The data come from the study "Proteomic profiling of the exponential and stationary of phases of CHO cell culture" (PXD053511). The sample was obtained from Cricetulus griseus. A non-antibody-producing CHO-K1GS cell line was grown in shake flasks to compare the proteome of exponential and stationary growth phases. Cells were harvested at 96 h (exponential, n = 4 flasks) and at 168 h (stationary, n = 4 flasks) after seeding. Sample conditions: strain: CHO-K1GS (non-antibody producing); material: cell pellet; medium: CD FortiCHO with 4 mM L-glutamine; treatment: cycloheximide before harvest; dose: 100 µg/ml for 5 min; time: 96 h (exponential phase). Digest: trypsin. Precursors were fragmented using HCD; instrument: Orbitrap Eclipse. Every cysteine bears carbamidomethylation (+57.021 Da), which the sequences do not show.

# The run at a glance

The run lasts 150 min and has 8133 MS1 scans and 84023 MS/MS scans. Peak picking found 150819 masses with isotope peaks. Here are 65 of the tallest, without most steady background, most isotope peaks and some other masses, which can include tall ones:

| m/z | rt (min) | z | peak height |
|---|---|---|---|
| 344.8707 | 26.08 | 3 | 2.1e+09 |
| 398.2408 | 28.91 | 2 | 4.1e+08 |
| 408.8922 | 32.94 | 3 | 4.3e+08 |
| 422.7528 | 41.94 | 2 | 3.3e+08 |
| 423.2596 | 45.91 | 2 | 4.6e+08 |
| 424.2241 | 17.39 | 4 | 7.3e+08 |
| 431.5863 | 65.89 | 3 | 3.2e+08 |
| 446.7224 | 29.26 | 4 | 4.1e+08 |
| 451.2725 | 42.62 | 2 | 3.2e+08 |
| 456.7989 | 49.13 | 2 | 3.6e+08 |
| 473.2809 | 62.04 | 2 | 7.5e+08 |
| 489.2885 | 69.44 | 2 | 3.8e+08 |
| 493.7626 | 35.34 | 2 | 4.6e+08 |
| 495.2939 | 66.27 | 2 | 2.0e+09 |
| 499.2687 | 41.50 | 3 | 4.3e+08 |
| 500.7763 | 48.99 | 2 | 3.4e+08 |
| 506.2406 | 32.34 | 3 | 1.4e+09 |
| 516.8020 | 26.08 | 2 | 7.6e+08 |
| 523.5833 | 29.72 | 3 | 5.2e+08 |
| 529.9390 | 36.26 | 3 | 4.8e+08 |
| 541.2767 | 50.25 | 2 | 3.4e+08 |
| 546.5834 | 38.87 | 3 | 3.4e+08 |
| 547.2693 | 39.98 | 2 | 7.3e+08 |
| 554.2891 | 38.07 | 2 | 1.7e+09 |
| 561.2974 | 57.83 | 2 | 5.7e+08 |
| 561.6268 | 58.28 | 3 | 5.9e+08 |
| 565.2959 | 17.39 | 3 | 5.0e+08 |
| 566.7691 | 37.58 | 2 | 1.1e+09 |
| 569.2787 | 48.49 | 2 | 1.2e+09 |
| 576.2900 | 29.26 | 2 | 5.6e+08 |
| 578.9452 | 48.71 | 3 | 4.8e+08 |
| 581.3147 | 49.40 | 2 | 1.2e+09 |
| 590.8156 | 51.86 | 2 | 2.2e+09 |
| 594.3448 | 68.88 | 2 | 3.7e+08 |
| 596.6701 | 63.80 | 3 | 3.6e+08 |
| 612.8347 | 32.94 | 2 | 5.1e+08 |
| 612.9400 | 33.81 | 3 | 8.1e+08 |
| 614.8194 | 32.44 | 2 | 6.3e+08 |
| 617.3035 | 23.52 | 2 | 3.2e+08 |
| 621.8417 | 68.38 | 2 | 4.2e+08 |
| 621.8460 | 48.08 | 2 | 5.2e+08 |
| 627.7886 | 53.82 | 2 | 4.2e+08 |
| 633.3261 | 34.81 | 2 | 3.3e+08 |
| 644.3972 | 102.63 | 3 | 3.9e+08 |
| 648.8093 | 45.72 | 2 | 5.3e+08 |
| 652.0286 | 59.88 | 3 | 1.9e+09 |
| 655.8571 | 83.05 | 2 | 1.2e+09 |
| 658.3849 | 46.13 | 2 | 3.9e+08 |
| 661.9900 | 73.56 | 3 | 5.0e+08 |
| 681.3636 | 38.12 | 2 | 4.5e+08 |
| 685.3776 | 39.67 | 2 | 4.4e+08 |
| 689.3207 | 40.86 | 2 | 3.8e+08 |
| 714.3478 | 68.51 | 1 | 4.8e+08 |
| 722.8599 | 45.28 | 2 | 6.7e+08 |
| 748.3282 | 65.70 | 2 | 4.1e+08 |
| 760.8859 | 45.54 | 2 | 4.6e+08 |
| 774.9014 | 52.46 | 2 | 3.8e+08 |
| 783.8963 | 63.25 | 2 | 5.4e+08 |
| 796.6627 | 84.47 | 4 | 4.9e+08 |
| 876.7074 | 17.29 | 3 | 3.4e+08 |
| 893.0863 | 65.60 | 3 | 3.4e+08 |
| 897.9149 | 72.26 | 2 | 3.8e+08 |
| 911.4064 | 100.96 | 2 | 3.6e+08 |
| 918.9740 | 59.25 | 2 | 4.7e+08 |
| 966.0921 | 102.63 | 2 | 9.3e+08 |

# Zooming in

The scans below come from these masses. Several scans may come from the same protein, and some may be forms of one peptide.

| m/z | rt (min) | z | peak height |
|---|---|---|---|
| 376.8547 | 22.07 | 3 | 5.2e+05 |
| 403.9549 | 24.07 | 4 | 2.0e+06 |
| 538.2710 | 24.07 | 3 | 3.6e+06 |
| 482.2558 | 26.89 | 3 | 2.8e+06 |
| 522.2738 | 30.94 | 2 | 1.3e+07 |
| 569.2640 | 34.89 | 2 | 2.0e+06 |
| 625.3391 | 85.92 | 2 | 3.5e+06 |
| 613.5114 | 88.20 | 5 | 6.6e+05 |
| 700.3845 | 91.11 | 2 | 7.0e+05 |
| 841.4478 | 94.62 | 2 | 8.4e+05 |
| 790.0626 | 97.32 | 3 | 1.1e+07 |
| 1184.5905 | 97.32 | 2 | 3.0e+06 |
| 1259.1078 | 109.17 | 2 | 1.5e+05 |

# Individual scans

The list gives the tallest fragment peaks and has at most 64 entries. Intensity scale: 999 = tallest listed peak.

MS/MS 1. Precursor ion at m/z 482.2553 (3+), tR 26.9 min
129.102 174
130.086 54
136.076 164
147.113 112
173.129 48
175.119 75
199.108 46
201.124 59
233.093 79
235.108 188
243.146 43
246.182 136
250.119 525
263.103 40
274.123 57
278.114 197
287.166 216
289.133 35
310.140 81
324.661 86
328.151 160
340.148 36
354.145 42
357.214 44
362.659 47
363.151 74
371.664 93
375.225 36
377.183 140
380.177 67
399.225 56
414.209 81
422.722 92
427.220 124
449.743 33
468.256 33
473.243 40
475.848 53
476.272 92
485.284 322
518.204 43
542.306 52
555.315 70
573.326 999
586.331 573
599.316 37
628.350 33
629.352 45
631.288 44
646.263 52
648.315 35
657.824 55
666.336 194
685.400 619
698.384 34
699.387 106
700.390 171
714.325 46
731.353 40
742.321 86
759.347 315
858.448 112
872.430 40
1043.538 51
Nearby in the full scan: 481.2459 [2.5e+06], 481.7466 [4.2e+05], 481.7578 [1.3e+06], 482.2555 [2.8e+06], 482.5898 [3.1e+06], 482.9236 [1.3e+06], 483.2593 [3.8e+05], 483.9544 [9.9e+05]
Peak assignments: 147.113 (y(1) +K), 246.182 (y(2) +V), 375.225 (y(3) +E), 476.272 (y(4) +T), 573.326 (y(5) +P), 287.166 (y(5)^2+), 1043.538 (y(9)), 666.336 (y(11)^2+ +CK), 274.123 (b(2) +IC), 631.288 (b(5) +KND), 759.347 (b(6) +Q), 380.177 (b(6)^2+), 872.430 (b(7) +I), 129.102 (y(1)-H2O), 130.086 (y(1)-NH3), 357.214 (y(3)-H2O), 555.315 (y(5)-H2O), 399.225 (y(7)-NH3^2+), 657.824 (y(11)-NH3^2+), 250.119 (b(4)-NH3^2+), 742.321 (b(6)-NH3), 371.664 (b(6)-NH3^2+), 731.353 (a(6)), 199.108 (internal PT), 243.146 (internal KN), 289.133 (internal CK), 310.140 (internal PTE-H2O), 328.151 (internal PTE), 427.220 (internal PTEV), 518.204 (internal CKND)
Ranking:
* ICKNDQIPTEVK: very strong

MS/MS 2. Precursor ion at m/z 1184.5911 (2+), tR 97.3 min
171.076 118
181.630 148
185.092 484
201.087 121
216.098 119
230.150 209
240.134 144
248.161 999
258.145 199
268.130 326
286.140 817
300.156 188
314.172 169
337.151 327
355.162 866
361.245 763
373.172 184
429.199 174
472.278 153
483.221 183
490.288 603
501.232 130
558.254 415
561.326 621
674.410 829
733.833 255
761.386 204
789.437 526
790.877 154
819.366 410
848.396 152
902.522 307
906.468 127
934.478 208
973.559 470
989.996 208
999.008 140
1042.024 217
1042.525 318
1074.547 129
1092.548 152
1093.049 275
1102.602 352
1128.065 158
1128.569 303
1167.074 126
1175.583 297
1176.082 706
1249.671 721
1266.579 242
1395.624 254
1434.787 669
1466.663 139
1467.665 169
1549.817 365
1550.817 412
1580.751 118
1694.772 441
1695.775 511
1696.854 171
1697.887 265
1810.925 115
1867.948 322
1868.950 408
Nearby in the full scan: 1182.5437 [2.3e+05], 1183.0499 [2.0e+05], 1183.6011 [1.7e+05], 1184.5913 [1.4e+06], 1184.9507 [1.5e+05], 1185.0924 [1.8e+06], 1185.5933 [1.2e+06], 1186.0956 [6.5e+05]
Peak assignments: 248.161 (y(2) +TK), 361.245 (y(3) +L), 490.288 (y(4) +E), 561.326 (y(5) +A), 674.410 (y(6) +L), 789.437 (y(7) +D), 902.522 (y(8) +L), 973.559 (y(9) +A), 1102.602 (y(10) +E), 1249.671 (y(11) +F), 1434.787 (y(13) +GK), 1549.817 (y(14) +D), 1810.925 (y(16) +NF), 1867.948 (y(17) +G), 934.478 (y(17)^2+), 1042.024 (y(19)^2+ +SQ), 1092.548 (y(20)^2+ +T), 1128.065 (y(21)^2+ +A), 185.092 (b(2) +[Acetyl]-AA), 286.140 (b(3) +T), 373.172 (b(4) +S), 501.232 (b(5) +Q), 558.254 (b(6) +G), 819.366 (b(8) +NF), 1266.579 (b(12)), 1395.624 (b(13) +E), 1466.663 (b(14) +A), 733.833 (b(14)^2+), 1694.772 (b(16) +LD), 230.150 (y(2)-H2O), 472.278 (y(4)-H2O), 989.996 (y(18)-NH3^2+), 268.130 (b(3)-H2O), 355.162 (b(4)-H2O), 483.221 (b(5)-H2O), 258.145 (a(3)), 1175.583 (prec-H2O^2+), 1176.082 (prec-NH3^2+), 201.087 (internal EA), 216.098 (internal SQ), 300.156 (internal ALD), 314.172 (internal EAL), 429.199 (internal EALD), 1042.525 (y(19)^2+ 13C), 1093.049 (y(20)^2+ 13C), 1128.569 (y(21)^2+ 13C), 1467.665 (b(14) 13C), 1550.817 (y(14) 13C), 1695.775 (b(16) 13C), 1868.950 (y(17) 13C)
Ranking:
* [Acetyl]-AATSQGNFDGKFEALDLAELTK: very strong

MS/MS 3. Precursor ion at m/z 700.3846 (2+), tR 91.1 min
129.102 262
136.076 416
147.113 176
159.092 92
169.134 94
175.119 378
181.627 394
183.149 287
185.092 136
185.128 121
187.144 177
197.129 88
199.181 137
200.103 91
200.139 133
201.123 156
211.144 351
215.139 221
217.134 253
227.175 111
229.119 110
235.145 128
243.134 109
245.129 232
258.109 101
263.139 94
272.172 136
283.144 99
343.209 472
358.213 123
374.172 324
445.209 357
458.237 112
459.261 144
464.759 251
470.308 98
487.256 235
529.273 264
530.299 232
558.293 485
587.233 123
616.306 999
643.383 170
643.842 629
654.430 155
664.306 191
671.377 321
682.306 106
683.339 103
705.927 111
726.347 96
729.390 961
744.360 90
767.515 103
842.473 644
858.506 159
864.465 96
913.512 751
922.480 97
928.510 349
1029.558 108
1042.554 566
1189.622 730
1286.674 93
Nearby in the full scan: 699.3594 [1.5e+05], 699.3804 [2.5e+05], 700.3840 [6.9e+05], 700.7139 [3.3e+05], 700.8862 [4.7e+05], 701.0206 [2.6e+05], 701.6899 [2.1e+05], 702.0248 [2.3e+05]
Peak assignments: 175.119 (y(1) +R), 272.172 (y(2) +P), 343.209 (y(3) +A), 458.237 (y(4) +D), 529.273 (y(5) +A), 616.306 (y(6) +S), 729.390 (y(7) +L), 842.473 (y(8) +L), 913.512 (y(9) +A), 1042.554 (y(10) +E), 1189.622 (y(11) +F), 1286.674 (y(12) +P), 643.842 (y(12)^2+), 211.144 (b(2) +LP), 358.213 (b(3) +F), 487.256 (b(4) +E), 558.293 (b(5) +A), 671.377 (b(6) +L), 183.149 (a(2)), 459.261 (a(4)), 530.299 (a(5)), 643.383 (a(6)), 185.128 (internal AL), 199.181 (internal LL-CO), 201.123 (internal LS), 217.134 (internal PF-CO), 227.175 (internal LL), 245.129 (internal PF), 258.109 (internal ADA), 374.172 (internal PFE), 445.209 (internal PFEA)
Ranking:
* LPFEALLSADAPR: very strong

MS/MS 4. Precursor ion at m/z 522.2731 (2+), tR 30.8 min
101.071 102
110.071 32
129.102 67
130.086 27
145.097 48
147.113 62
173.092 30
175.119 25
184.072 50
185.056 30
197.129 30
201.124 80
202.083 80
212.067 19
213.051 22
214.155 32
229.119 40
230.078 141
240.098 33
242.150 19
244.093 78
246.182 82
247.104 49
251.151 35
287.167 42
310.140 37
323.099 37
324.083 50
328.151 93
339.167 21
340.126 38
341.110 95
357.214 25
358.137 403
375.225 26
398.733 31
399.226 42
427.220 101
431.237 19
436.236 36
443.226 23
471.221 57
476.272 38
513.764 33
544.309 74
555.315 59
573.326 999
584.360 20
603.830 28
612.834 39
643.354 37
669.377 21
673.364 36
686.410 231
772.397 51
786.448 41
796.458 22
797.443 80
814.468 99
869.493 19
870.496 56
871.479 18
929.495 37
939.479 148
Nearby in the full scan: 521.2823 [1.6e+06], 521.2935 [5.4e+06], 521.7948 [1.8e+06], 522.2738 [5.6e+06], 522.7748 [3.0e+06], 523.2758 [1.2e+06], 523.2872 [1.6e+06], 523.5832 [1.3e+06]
Against scan 1, this peptide measures about 401.21 Da lighter. Recurring here: scan 1's y(1), y(2), y(3), y(4), y(5) and y(5)^2+. Shifted by that mass: that scan's b(5) to 230.078 (b(2) here), b(6) to 358.137 (b(3) here), b(7) to 471.221 (b(4) here).
Peak assignments: 147.113 (y(1) +K), 246.182 (y(2) +V), 375.225 (y(3) +E), 476.272 (y(4) +T), 573.326 (y(5) +P), 287.167 (y(5)^2+), 686.410 (y(6) +I), 814.468 (y(7) +Q), 929.495 (y(8) +D), 230.078 (b(2) +ND), 358.137 (b(3) +Q), 471.221 (b(4) +I), 129.102 (y(1)-H2O), 130.086 (y(1)-NH3), 357.214 (y(3)-H2O), 555.315 (y(5)-H2O), 669.377 (y(6)-NH3), 796.458 (y(7)-H2O), 797.443 (y(7)-NH3), 398.733 (y(7)-H2O^2+), 399.226 (y(7)-NH3^2+), 212.067 (b(2)-H2O), 213.051 (b(2)-NH3), 340.126 (b(3)-H2O), 341.110 (b(3)-NH3), 202.083 (a(2)), 443.226 (a(4)), 513.764 (prec-NH3^2+), 201.124 (internal EV-CO), 214.155 (internal QI-CO), 229.119 (internal EV), 242.150 (internal QI), 244.093 (internal DQ), 310.140 (internal PTE-H2O), 328.151 (internal PTE), 427.220 (internal PTEV), 101.071 (Imm-Q)
Ranking:
* NDQIPTEVK: very strong

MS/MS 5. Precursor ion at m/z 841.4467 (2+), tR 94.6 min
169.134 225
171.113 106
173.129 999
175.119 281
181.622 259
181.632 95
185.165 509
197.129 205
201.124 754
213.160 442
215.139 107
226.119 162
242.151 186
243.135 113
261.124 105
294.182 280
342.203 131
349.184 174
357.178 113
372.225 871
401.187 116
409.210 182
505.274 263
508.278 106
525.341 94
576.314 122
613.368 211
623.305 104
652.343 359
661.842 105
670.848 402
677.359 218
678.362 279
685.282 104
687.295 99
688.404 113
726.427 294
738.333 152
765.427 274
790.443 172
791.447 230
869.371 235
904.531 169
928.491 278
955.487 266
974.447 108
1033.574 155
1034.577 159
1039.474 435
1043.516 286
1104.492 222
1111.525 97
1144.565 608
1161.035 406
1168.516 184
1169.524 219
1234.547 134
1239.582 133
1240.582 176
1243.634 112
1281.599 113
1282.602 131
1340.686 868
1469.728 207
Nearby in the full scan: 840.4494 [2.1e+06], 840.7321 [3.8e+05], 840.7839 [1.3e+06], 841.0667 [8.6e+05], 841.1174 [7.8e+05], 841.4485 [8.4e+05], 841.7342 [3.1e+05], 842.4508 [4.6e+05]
Peak assignments: 175.119 (y(1) +R), 349.184 (y(3) +SS), 505.274 (y(5) +GV), 652.343 (y(6) +F), 765.427 (y(7) +L), 928.491 (y(8) +Y), 1043.516 (y(9) +D), 1144.565 (y(10) +T), 1243.634 (y(11) +V), 1340.686 (y(12) +P), 670.848 (y(12)^2+), 1469.728 (y(13) +E), 213.160 (b(2) +LV), 342.203 (b(3) +E), 661.842 (y(12)-H2O^2+), 185.165 (a(2))
Ranking:
* LVEPVTDYLFGVSSR: very strong
Likely co-fragmented peptide: TVLSANADHMAQIEGLMDDVDFK, charge 3, m/z 840.73; its peaks: 201.124 (b(2)), 294.182 (y(2)), 409.210 (y(3)), 508.278 (y(4)), 623.305 (y(5)), 738.333 (y(6)), 869.371 (y(7)), 1039.474 (y(9)), 1111.525 (b(11)), 1168.516 (y(10)), 1239.582 (b(12)), 1281.599 (y(11))

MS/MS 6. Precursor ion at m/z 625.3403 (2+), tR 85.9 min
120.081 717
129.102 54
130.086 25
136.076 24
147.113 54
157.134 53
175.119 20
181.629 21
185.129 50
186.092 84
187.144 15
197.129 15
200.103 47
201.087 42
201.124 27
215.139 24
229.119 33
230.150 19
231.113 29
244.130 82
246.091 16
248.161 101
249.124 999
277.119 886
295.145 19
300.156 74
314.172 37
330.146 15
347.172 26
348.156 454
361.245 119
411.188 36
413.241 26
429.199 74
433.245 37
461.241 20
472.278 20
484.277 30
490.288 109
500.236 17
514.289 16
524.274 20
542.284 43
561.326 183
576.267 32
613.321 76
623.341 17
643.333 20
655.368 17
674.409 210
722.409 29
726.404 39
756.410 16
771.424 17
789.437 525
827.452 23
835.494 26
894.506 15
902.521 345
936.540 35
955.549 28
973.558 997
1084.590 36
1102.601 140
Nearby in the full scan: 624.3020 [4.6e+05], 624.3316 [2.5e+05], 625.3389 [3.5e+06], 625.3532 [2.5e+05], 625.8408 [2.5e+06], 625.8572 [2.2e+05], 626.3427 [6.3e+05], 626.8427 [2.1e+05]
Compared with scan 2, the neutral mass is about 1118.50 Da lighter. Recurring here: that scan's y(3), y(4), y(5), y(6), y(7), y(8), y(9) and y(10). Moved by the same mass: that scan's b(13) to 277.119 (b(2) here), b(14) to 348.156 (b(3) here), b(16) to 576.267 (b(5) here).
Peak assignments: 147.113 (y(1) +K), 248.161 (y(2) +T), 361.245 (y(3) +L), 490.288 (y(4) +E), 561.326 (y(5) +A), 674.409 (y(6) +L), 789.437 (y(7) +D), 902.521 (y(8) +L), 973.558 (y(9) +A), 1102.601 (y(10) +E), 277.119 (b(2) +FE), 348.156 (b(3) +A), 461.241 (b(4) +L), 576.267 (b(5) +D), 129.102 (y(1)-H2O), 130.086 (y(1)-NH3), 230.150 (y(2)-H2O), 472.278 (y(4)-H2O), 771.424 (y(7)-H2O), 955.549 (y(9)-H2O), 1084.590 (y(10)-H2O), 330.146 (b(3)-H2O), 249.124 (a(2)), 433.245 (a(4)), 157.134 (internal AL-CO), 185.129 (internal AL), 187.144 (internal LT-CO), 197.129 (internal LT-H2O), 201.087 (internal EA), 201.124 (internal LD-CO), 215.139 (internal LT), 229.119 (internal LD), 300.156 (internal ALD), 314.172 (internal EAL), 413.241 (internal ALDL), 429.199 (internal EALD), 120.081 (Imm-F)
Ranking:
* FEALDLAELTK: very strong

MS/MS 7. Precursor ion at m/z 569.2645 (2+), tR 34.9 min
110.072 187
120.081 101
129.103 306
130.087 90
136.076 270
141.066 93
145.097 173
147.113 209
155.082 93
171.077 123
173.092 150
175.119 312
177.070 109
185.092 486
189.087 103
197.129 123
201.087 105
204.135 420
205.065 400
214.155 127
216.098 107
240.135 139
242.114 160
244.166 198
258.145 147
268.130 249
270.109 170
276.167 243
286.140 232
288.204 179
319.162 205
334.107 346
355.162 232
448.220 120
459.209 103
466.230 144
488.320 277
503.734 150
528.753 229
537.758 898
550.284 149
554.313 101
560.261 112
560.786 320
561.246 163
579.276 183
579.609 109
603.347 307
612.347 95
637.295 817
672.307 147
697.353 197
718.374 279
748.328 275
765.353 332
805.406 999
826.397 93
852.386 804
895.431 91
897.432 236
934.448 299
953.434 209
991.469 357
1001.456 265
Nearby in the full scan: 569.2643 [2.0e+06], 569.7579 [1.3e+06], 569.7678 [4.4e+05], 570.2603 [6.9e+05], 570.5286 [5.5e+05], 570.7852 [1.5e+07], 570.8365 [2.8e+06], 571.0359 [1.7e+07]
Relative to scan 2, the neutral mass is about 1230.65 Da lighter. Recurring here: scan 2's b(2) and b(3). Shifted by that mass: scan 2's y(13) to 204.135 (y(2) here), y(14) to 319.162 (y(3) here), y(17) to 637.295 (y(6) here).
Peak assignments: 147.113 (y(1) +K), 204.135 (y(2) +G), 319.162 (y(3) +D), 466.230 (y(4) +F), 637.295 (y(6) +GN), 765.353 (y(7) +Q), 852.386 (y(8) +S), 953.434 (y(9) +T), 185.092 (b(2) +[Acetyl]-AA), 286.140 (b(3) +T), 129.103 (y(1)-H2O), 130.087 (y(1)-NH3), 448.220 (y(4)-H2O), 748.328 (y(7)-NH3), 503.734 (y(10)-H2O^2+), 268.130 (b(3)-H2O), 355.162 (b(4)-H2O), 258.145 (a(3)), 560.261 (prec-H2O^2+), 120.081 (Imm-F)
Ranking:
* [Acetyl]-AATSQGNFDGK: very strong
Likely co-fragmented peptide: QLAEFGSTSAK, charge 2, m/z 569.79; its peaks: 550.284 (y(6)), 697.353 (y(7)), 826.397 (y(8)), 897.432 (y(9))

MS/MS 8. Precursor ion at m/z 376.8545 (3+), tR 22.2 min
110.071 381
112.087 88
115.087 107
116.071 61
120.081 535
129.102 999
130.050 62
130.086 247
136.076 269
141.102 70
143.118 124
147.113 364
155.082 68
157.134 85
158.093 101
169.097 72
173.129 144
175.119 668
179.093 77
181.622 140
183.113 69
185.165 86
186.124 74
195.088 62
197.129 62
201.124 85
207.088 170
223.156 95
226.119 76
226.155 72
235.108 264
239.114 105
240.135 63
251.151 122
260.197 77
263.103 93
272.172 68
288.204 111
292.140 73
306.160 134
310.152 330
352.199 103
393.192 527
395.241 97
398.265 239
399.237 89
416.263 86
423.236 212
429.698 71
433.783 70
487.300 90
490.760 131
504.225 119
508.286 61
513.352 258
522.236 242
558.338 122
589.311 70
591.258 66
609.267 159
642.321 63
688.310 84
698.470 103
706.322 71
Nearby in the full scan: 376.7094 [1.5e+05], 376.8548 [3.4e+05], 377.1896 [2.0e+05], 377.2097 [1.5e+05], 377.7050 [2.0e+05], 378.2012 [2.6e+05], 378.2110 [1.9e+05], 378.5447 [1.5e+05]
Peak assignments: 175.119 (y(1) +R), 306.160 (y(2) +M), 393.192 (y(3) +S), 522.236 (y(4) +E), 609.267 (y(5) +S), 706.322 (y(6) +P), 310.152 (b(3) +ATH), 423.236 (b(4) +L), 158.093 (y(1)-NH3), 504.225 (y(4)-H2O), 591.258 (y(5)-H2O), 688.310 (y(6)-H2O), 155.082 (b(2)-H2O), 292.140 (b(3)-H2O), 589.311 (b(6)-H2O), 395.241 (a(4)), 352.199 (internal THL), 110.071 (Imm-H), 112.087 (Imm-R-NH3)
Ranking:
* ATHLPSESMR: very strong

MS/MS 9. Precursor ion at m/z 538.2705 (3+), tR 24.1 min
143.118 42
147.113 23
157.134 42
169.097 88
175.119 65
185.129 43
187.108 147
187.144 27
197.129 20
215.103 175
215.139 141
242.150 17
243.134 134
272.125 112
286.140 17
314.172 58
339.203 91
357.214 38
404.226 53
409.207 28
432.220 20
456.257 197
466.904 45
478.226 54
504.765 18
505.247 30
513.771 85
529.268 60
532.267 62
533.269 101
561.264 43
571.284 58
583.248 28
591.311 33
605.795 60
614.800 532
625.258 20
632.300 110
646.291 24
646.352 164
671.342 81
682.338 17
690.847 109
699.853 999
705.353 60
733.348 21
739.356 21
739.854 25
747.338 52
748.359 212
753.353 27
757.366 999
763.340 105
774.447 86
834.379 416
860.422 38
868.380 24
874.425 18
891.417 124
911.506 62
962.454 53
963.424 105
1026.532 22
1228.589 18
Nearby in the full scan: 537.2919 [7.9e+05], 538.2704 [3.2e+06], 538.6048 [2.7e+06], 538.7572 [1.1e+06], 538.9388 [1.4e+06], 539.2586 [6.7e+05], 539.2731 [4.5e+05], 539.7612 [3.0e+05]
Peak assignments: 175.119 (y(1) +R), 404.226 (y(3) +TQ), 533.269 (y(4) +E), 646.352 (y(5) +I), 774.447 (y(6) +K), 911.506 (y(7) +H), 456.257 (y(7)^2+), 1026.532 (y(8) +D), 513.771 (y(8)^2+), 571.284 (y(9)^2+ +D), 1228.589 (y(10) +S), 614.800 (y(10)^2+), 671.342 (y(11)^2+ +L), 699.853 (y(12)^2+ +G), 466.904 (y(12)^3+), 757.366 (y(13)^2+ +D), 505.247 (y(13)^3+), 215.103 (b(2) +VD), 272.125 (b(3) +G), 504.765 (y(8)-H2O^2+), 605.795 (y(10)-H2O^2+), 690.847 (y(12)-H2O^2+), 748.359 (y(13)-H2O^2+), 187.108 (a(2)), 532.267 (prec-H2O^3+), 286.140 (internal DGL)
Ranking:
* VDGLSDDHKIETQR: very strong
Likely co-fragmented peptide: IEAMAEQER, charge 2, m/z 538.76; its peaks: 243.134 (b(2)), 314.172 (b(3)), 432.220 (y(3)), 561.264 (y(4)), 632.300 (y(5)), 763.340 (y(6)), 834.379 (y(7)), 963.424 (y(8))

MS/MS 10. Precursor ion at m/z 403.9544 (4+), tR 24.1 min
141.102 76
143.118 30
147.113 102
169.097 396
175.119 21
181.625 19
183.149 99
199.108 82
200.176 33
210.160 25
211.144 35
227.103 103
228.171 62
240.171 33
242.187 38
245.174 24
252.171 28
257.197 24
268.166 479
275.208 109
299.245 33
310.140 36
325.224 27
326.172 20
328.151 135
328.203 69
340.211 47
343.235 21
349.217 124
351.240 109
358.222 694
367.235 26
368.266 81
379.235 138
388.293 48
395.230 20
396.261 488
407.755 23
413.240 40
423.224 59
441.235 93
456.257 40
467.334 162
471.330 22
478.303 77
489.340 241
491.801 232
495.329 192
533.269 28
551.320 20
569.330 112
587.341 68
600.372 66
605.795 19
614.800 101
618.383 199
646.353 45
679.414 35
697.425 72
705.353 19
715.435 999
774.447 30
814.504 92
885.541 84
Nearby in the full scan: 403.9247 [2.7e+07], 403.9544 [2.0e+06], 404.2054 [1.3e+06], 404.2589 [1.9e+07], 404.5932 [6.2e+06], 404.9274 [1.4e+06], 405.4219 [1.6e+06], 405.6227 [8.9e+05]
The same neutral mass as scan 9, at another charge and at about the same time. Shared peaks include that scan's y(1), y(4), y(5), y(6), y(7)^2+ and y(10)^2+.
Peak assignments: 175.119 (y(1) +R), 533.269 (y(4) +ETQ), 646.353 (y(5) +I), 774.447 (y(6) +K), 456.257 (y(7)^2+ +H), 614.800 (y(10)^2+ +SDD), 605.795 (y(10)-H2O^2+)
Ranking:
* VDGLSDDHKIETQR: strong
Likely co-fragmented peptide: KVPAVPETLKK, charge 3, m/z 403.92; its peaks: 147.113 (y(1)), 228.171 (b(2)), 275.208 (y(2)), 325.224 (b(3)), 388.293 (y(3)), 396.261 (b(4)), 489.340 (y(4)), 495.329 (b(5)), 618.383 (y(5)), 715.435 (y(6)), 814.504 (y(7)), 885.541 (y(8))

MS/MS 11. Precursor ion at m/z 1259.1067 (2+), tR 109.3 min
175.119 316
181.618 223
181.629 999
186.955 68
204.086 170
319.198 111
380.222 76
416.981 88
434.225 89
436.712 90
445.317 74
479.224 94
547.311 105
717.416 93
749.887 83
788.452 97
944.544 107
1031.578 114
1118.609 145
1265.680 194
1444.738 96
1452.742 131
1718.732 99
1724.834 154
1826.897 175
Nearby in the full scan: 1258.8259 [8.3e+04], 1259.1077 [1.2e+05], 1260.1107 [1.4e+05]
Peak assignments: 319.198 (y(3) +TAK), 434.225 (y(4) +D), 547.311 (y(5) +I), 717.416 (y(7) +GI), 788.452 (y(8) +A), 944.544 (y(10) +GV), 1031.578 (y(11) +S), 1118.609 (y(12) +S), 1265.680 (y(13) +F), 1724.834 (y(18))
Ranking:
* DVGSFSVTSGEDAFSSGVAGIIDTAK: strong

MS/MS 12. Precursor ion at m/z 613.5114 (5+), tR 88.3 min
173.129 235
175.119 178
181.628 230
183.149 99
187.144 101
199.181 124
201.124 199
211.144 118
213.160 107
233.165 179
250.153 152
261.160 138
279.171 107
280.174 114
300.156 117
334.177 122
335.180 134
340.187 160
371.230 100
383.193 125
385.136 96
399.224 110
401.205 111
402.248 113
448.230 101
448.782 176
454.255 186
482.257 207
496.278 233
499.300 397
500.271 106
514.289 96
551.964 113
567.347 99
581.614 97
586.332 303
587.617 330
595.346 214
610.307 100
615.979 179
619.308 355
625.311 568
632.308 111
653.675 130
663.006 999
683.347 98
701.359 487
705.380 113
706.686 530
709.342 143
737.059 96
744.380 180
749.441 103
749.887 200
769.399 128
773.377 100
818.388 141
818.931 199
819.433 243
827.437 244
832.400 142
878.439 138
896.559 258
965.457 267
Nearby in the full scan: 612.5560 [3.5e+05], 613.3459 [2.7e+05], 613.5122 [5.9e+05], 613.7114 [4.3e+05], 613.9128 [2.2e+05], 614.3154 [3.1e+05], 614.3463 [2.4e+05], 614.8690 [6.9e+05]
Peak assignments: -
Ranking: no peptide assigned

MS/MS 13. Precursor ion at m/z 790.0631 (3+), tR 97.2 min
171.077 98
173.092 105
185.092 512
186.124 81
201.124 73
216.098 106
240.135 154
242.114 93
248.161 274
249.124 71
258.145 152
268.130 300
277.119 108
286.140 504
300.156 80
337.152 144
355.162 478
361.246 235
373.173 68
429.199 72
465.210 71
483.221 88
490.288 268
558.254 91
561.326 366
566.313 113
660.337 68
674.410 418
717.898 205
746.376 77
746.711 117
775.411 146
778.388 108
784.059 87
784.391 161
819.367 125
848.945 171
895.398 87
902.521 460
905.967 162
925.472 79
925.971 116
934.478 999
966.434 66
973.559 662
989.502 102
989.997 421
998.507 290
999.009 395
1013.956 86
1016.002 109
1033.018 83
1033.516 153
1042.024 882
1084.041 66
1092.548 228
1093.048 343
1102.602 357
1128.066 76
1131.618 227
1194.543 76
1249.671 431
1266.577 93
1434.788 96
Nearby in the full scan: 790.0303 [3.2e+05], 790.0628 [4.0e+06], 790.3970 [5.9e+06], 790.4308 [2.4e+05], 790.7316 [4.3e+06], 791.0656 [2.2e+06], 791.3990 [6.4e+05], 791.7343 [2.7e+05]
The same neutral mass as scan 2, in a different charge state and at about the same time. The peaks in common include that scan's y(9), y(10), y(11), y(13), y(17)^2+, y(19)^2+, y(20)^2+ and y(21)^2+.
Peak assignments: 248.161 (y(2) +TK), 361.246 (y(3) +L), 490.288 (y(4) +E), 561.326 (y(5) +A), 674.410 (y(6) +L), 902.521 (y(8) +LD), 973.559 (y(9) +A), 1102.602 (y(10) +E), 1249.671 (y(11) +F), 1434.788 (y(13) +GK), 717.898 (y(13)^2+), 775.411 (y(14)^2+ +D), 848.945 (y(15)^2+ +F), 905.967 (y(16)^2+ +N), 934.478 (y(17)^2+ +G), 998.507 (y(18)^2+ +Q), 1042.024 (y(19)^2+ +S), 1092.548 (y(20)^2+ +T), 1128.066 (y(21)^2+ +A), 185.092 (b(2) +[Acetyl]-AA), 286.140 (b(3) +T), 373.173 (b(4) +S), 558.254 (b(6) +QG), 819.367 (b(8) +NF), 1266.577 (b(12)), 925.472 (y(17)-H2O^2+), 925.971 (y(17)-NH3^2+), 989.502 (y(18)-H2O^2+), 989.997 (y(18)-NH3^2+), 1033.018 (y(19)-H2O^2+), 1033.516 (y(19)-NH3^2+), 1084.041 (y(20)-NH3^2+), 268.130 (b(3)-H2O), 355.162 (b(4)-H2O), 483.221 (b(5)-H2O), 258.145 (a(3)), 784.059 (prec-H2O^3+), 784.391 (prec-NH3^3+), 173.092 (internal AT), 186.124 (internal GK), 216.098 (internal SQ), 249.124 (internal FE-CO), 277.119 (internal FE), 300.156 (internal ALD), 429.199 (internal EALD), 999.009 (y(18)^2+ 13C), 1093.048 (y(20)^2+ 13C)
Ranking:
* [Acetyl]-AATSQGNFDGKFEALDLAELTK: very strong

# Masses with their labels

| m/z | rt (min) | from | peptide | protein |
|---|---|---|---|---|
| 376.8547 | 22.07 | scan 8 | ATHLPSESMR | Usp47 |
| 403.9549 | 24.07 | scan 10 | VDGLSDDHKIETQR | Rragc |
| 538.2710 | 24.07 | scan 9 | VDGLSDDHKIETQR | Rragc |
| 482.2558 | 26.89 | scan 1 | ICKNDQIPTEVK | Fundc2 |
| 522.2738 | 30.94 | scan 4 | NDQIPTEVK | Fundc2 |
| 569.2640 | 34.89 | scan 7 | [Acetyl]-AATSQGNFDGK | Fundc2 |
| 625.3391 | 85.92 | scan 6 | FEALDLAELTK | Fundc2 |
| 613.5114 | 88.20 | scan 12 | unlabelled | - |
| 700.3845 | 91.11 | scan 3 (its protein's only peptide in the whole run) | LPFEALLSADAPR | Samd8 (rests on one peptide) |
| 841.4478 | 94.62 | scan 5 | LVEPVTDYLFGVSSR | Pdgfrb |
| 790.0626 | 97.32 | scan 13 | [Acetyl]-AATSQGNFDGKFEALDLAELTK | Fundc2 |
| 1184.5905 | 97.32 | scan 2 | [Acetyl]-AATSQGNFDGKFEALDLAELTK | Fundc2 |
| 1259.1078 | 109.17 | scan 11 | DVGSFSVTSGEDAFSSGVAGIIDTAK | Plin4 |

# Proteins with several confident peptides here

- Scans 1, 2, 4, 6, 7 and 13: 5 peptides of FUN14 domain-containing protein 2 (Fundc2, G3HV88). These scans cover residues 2-23 and 110-121 of its 151 residues.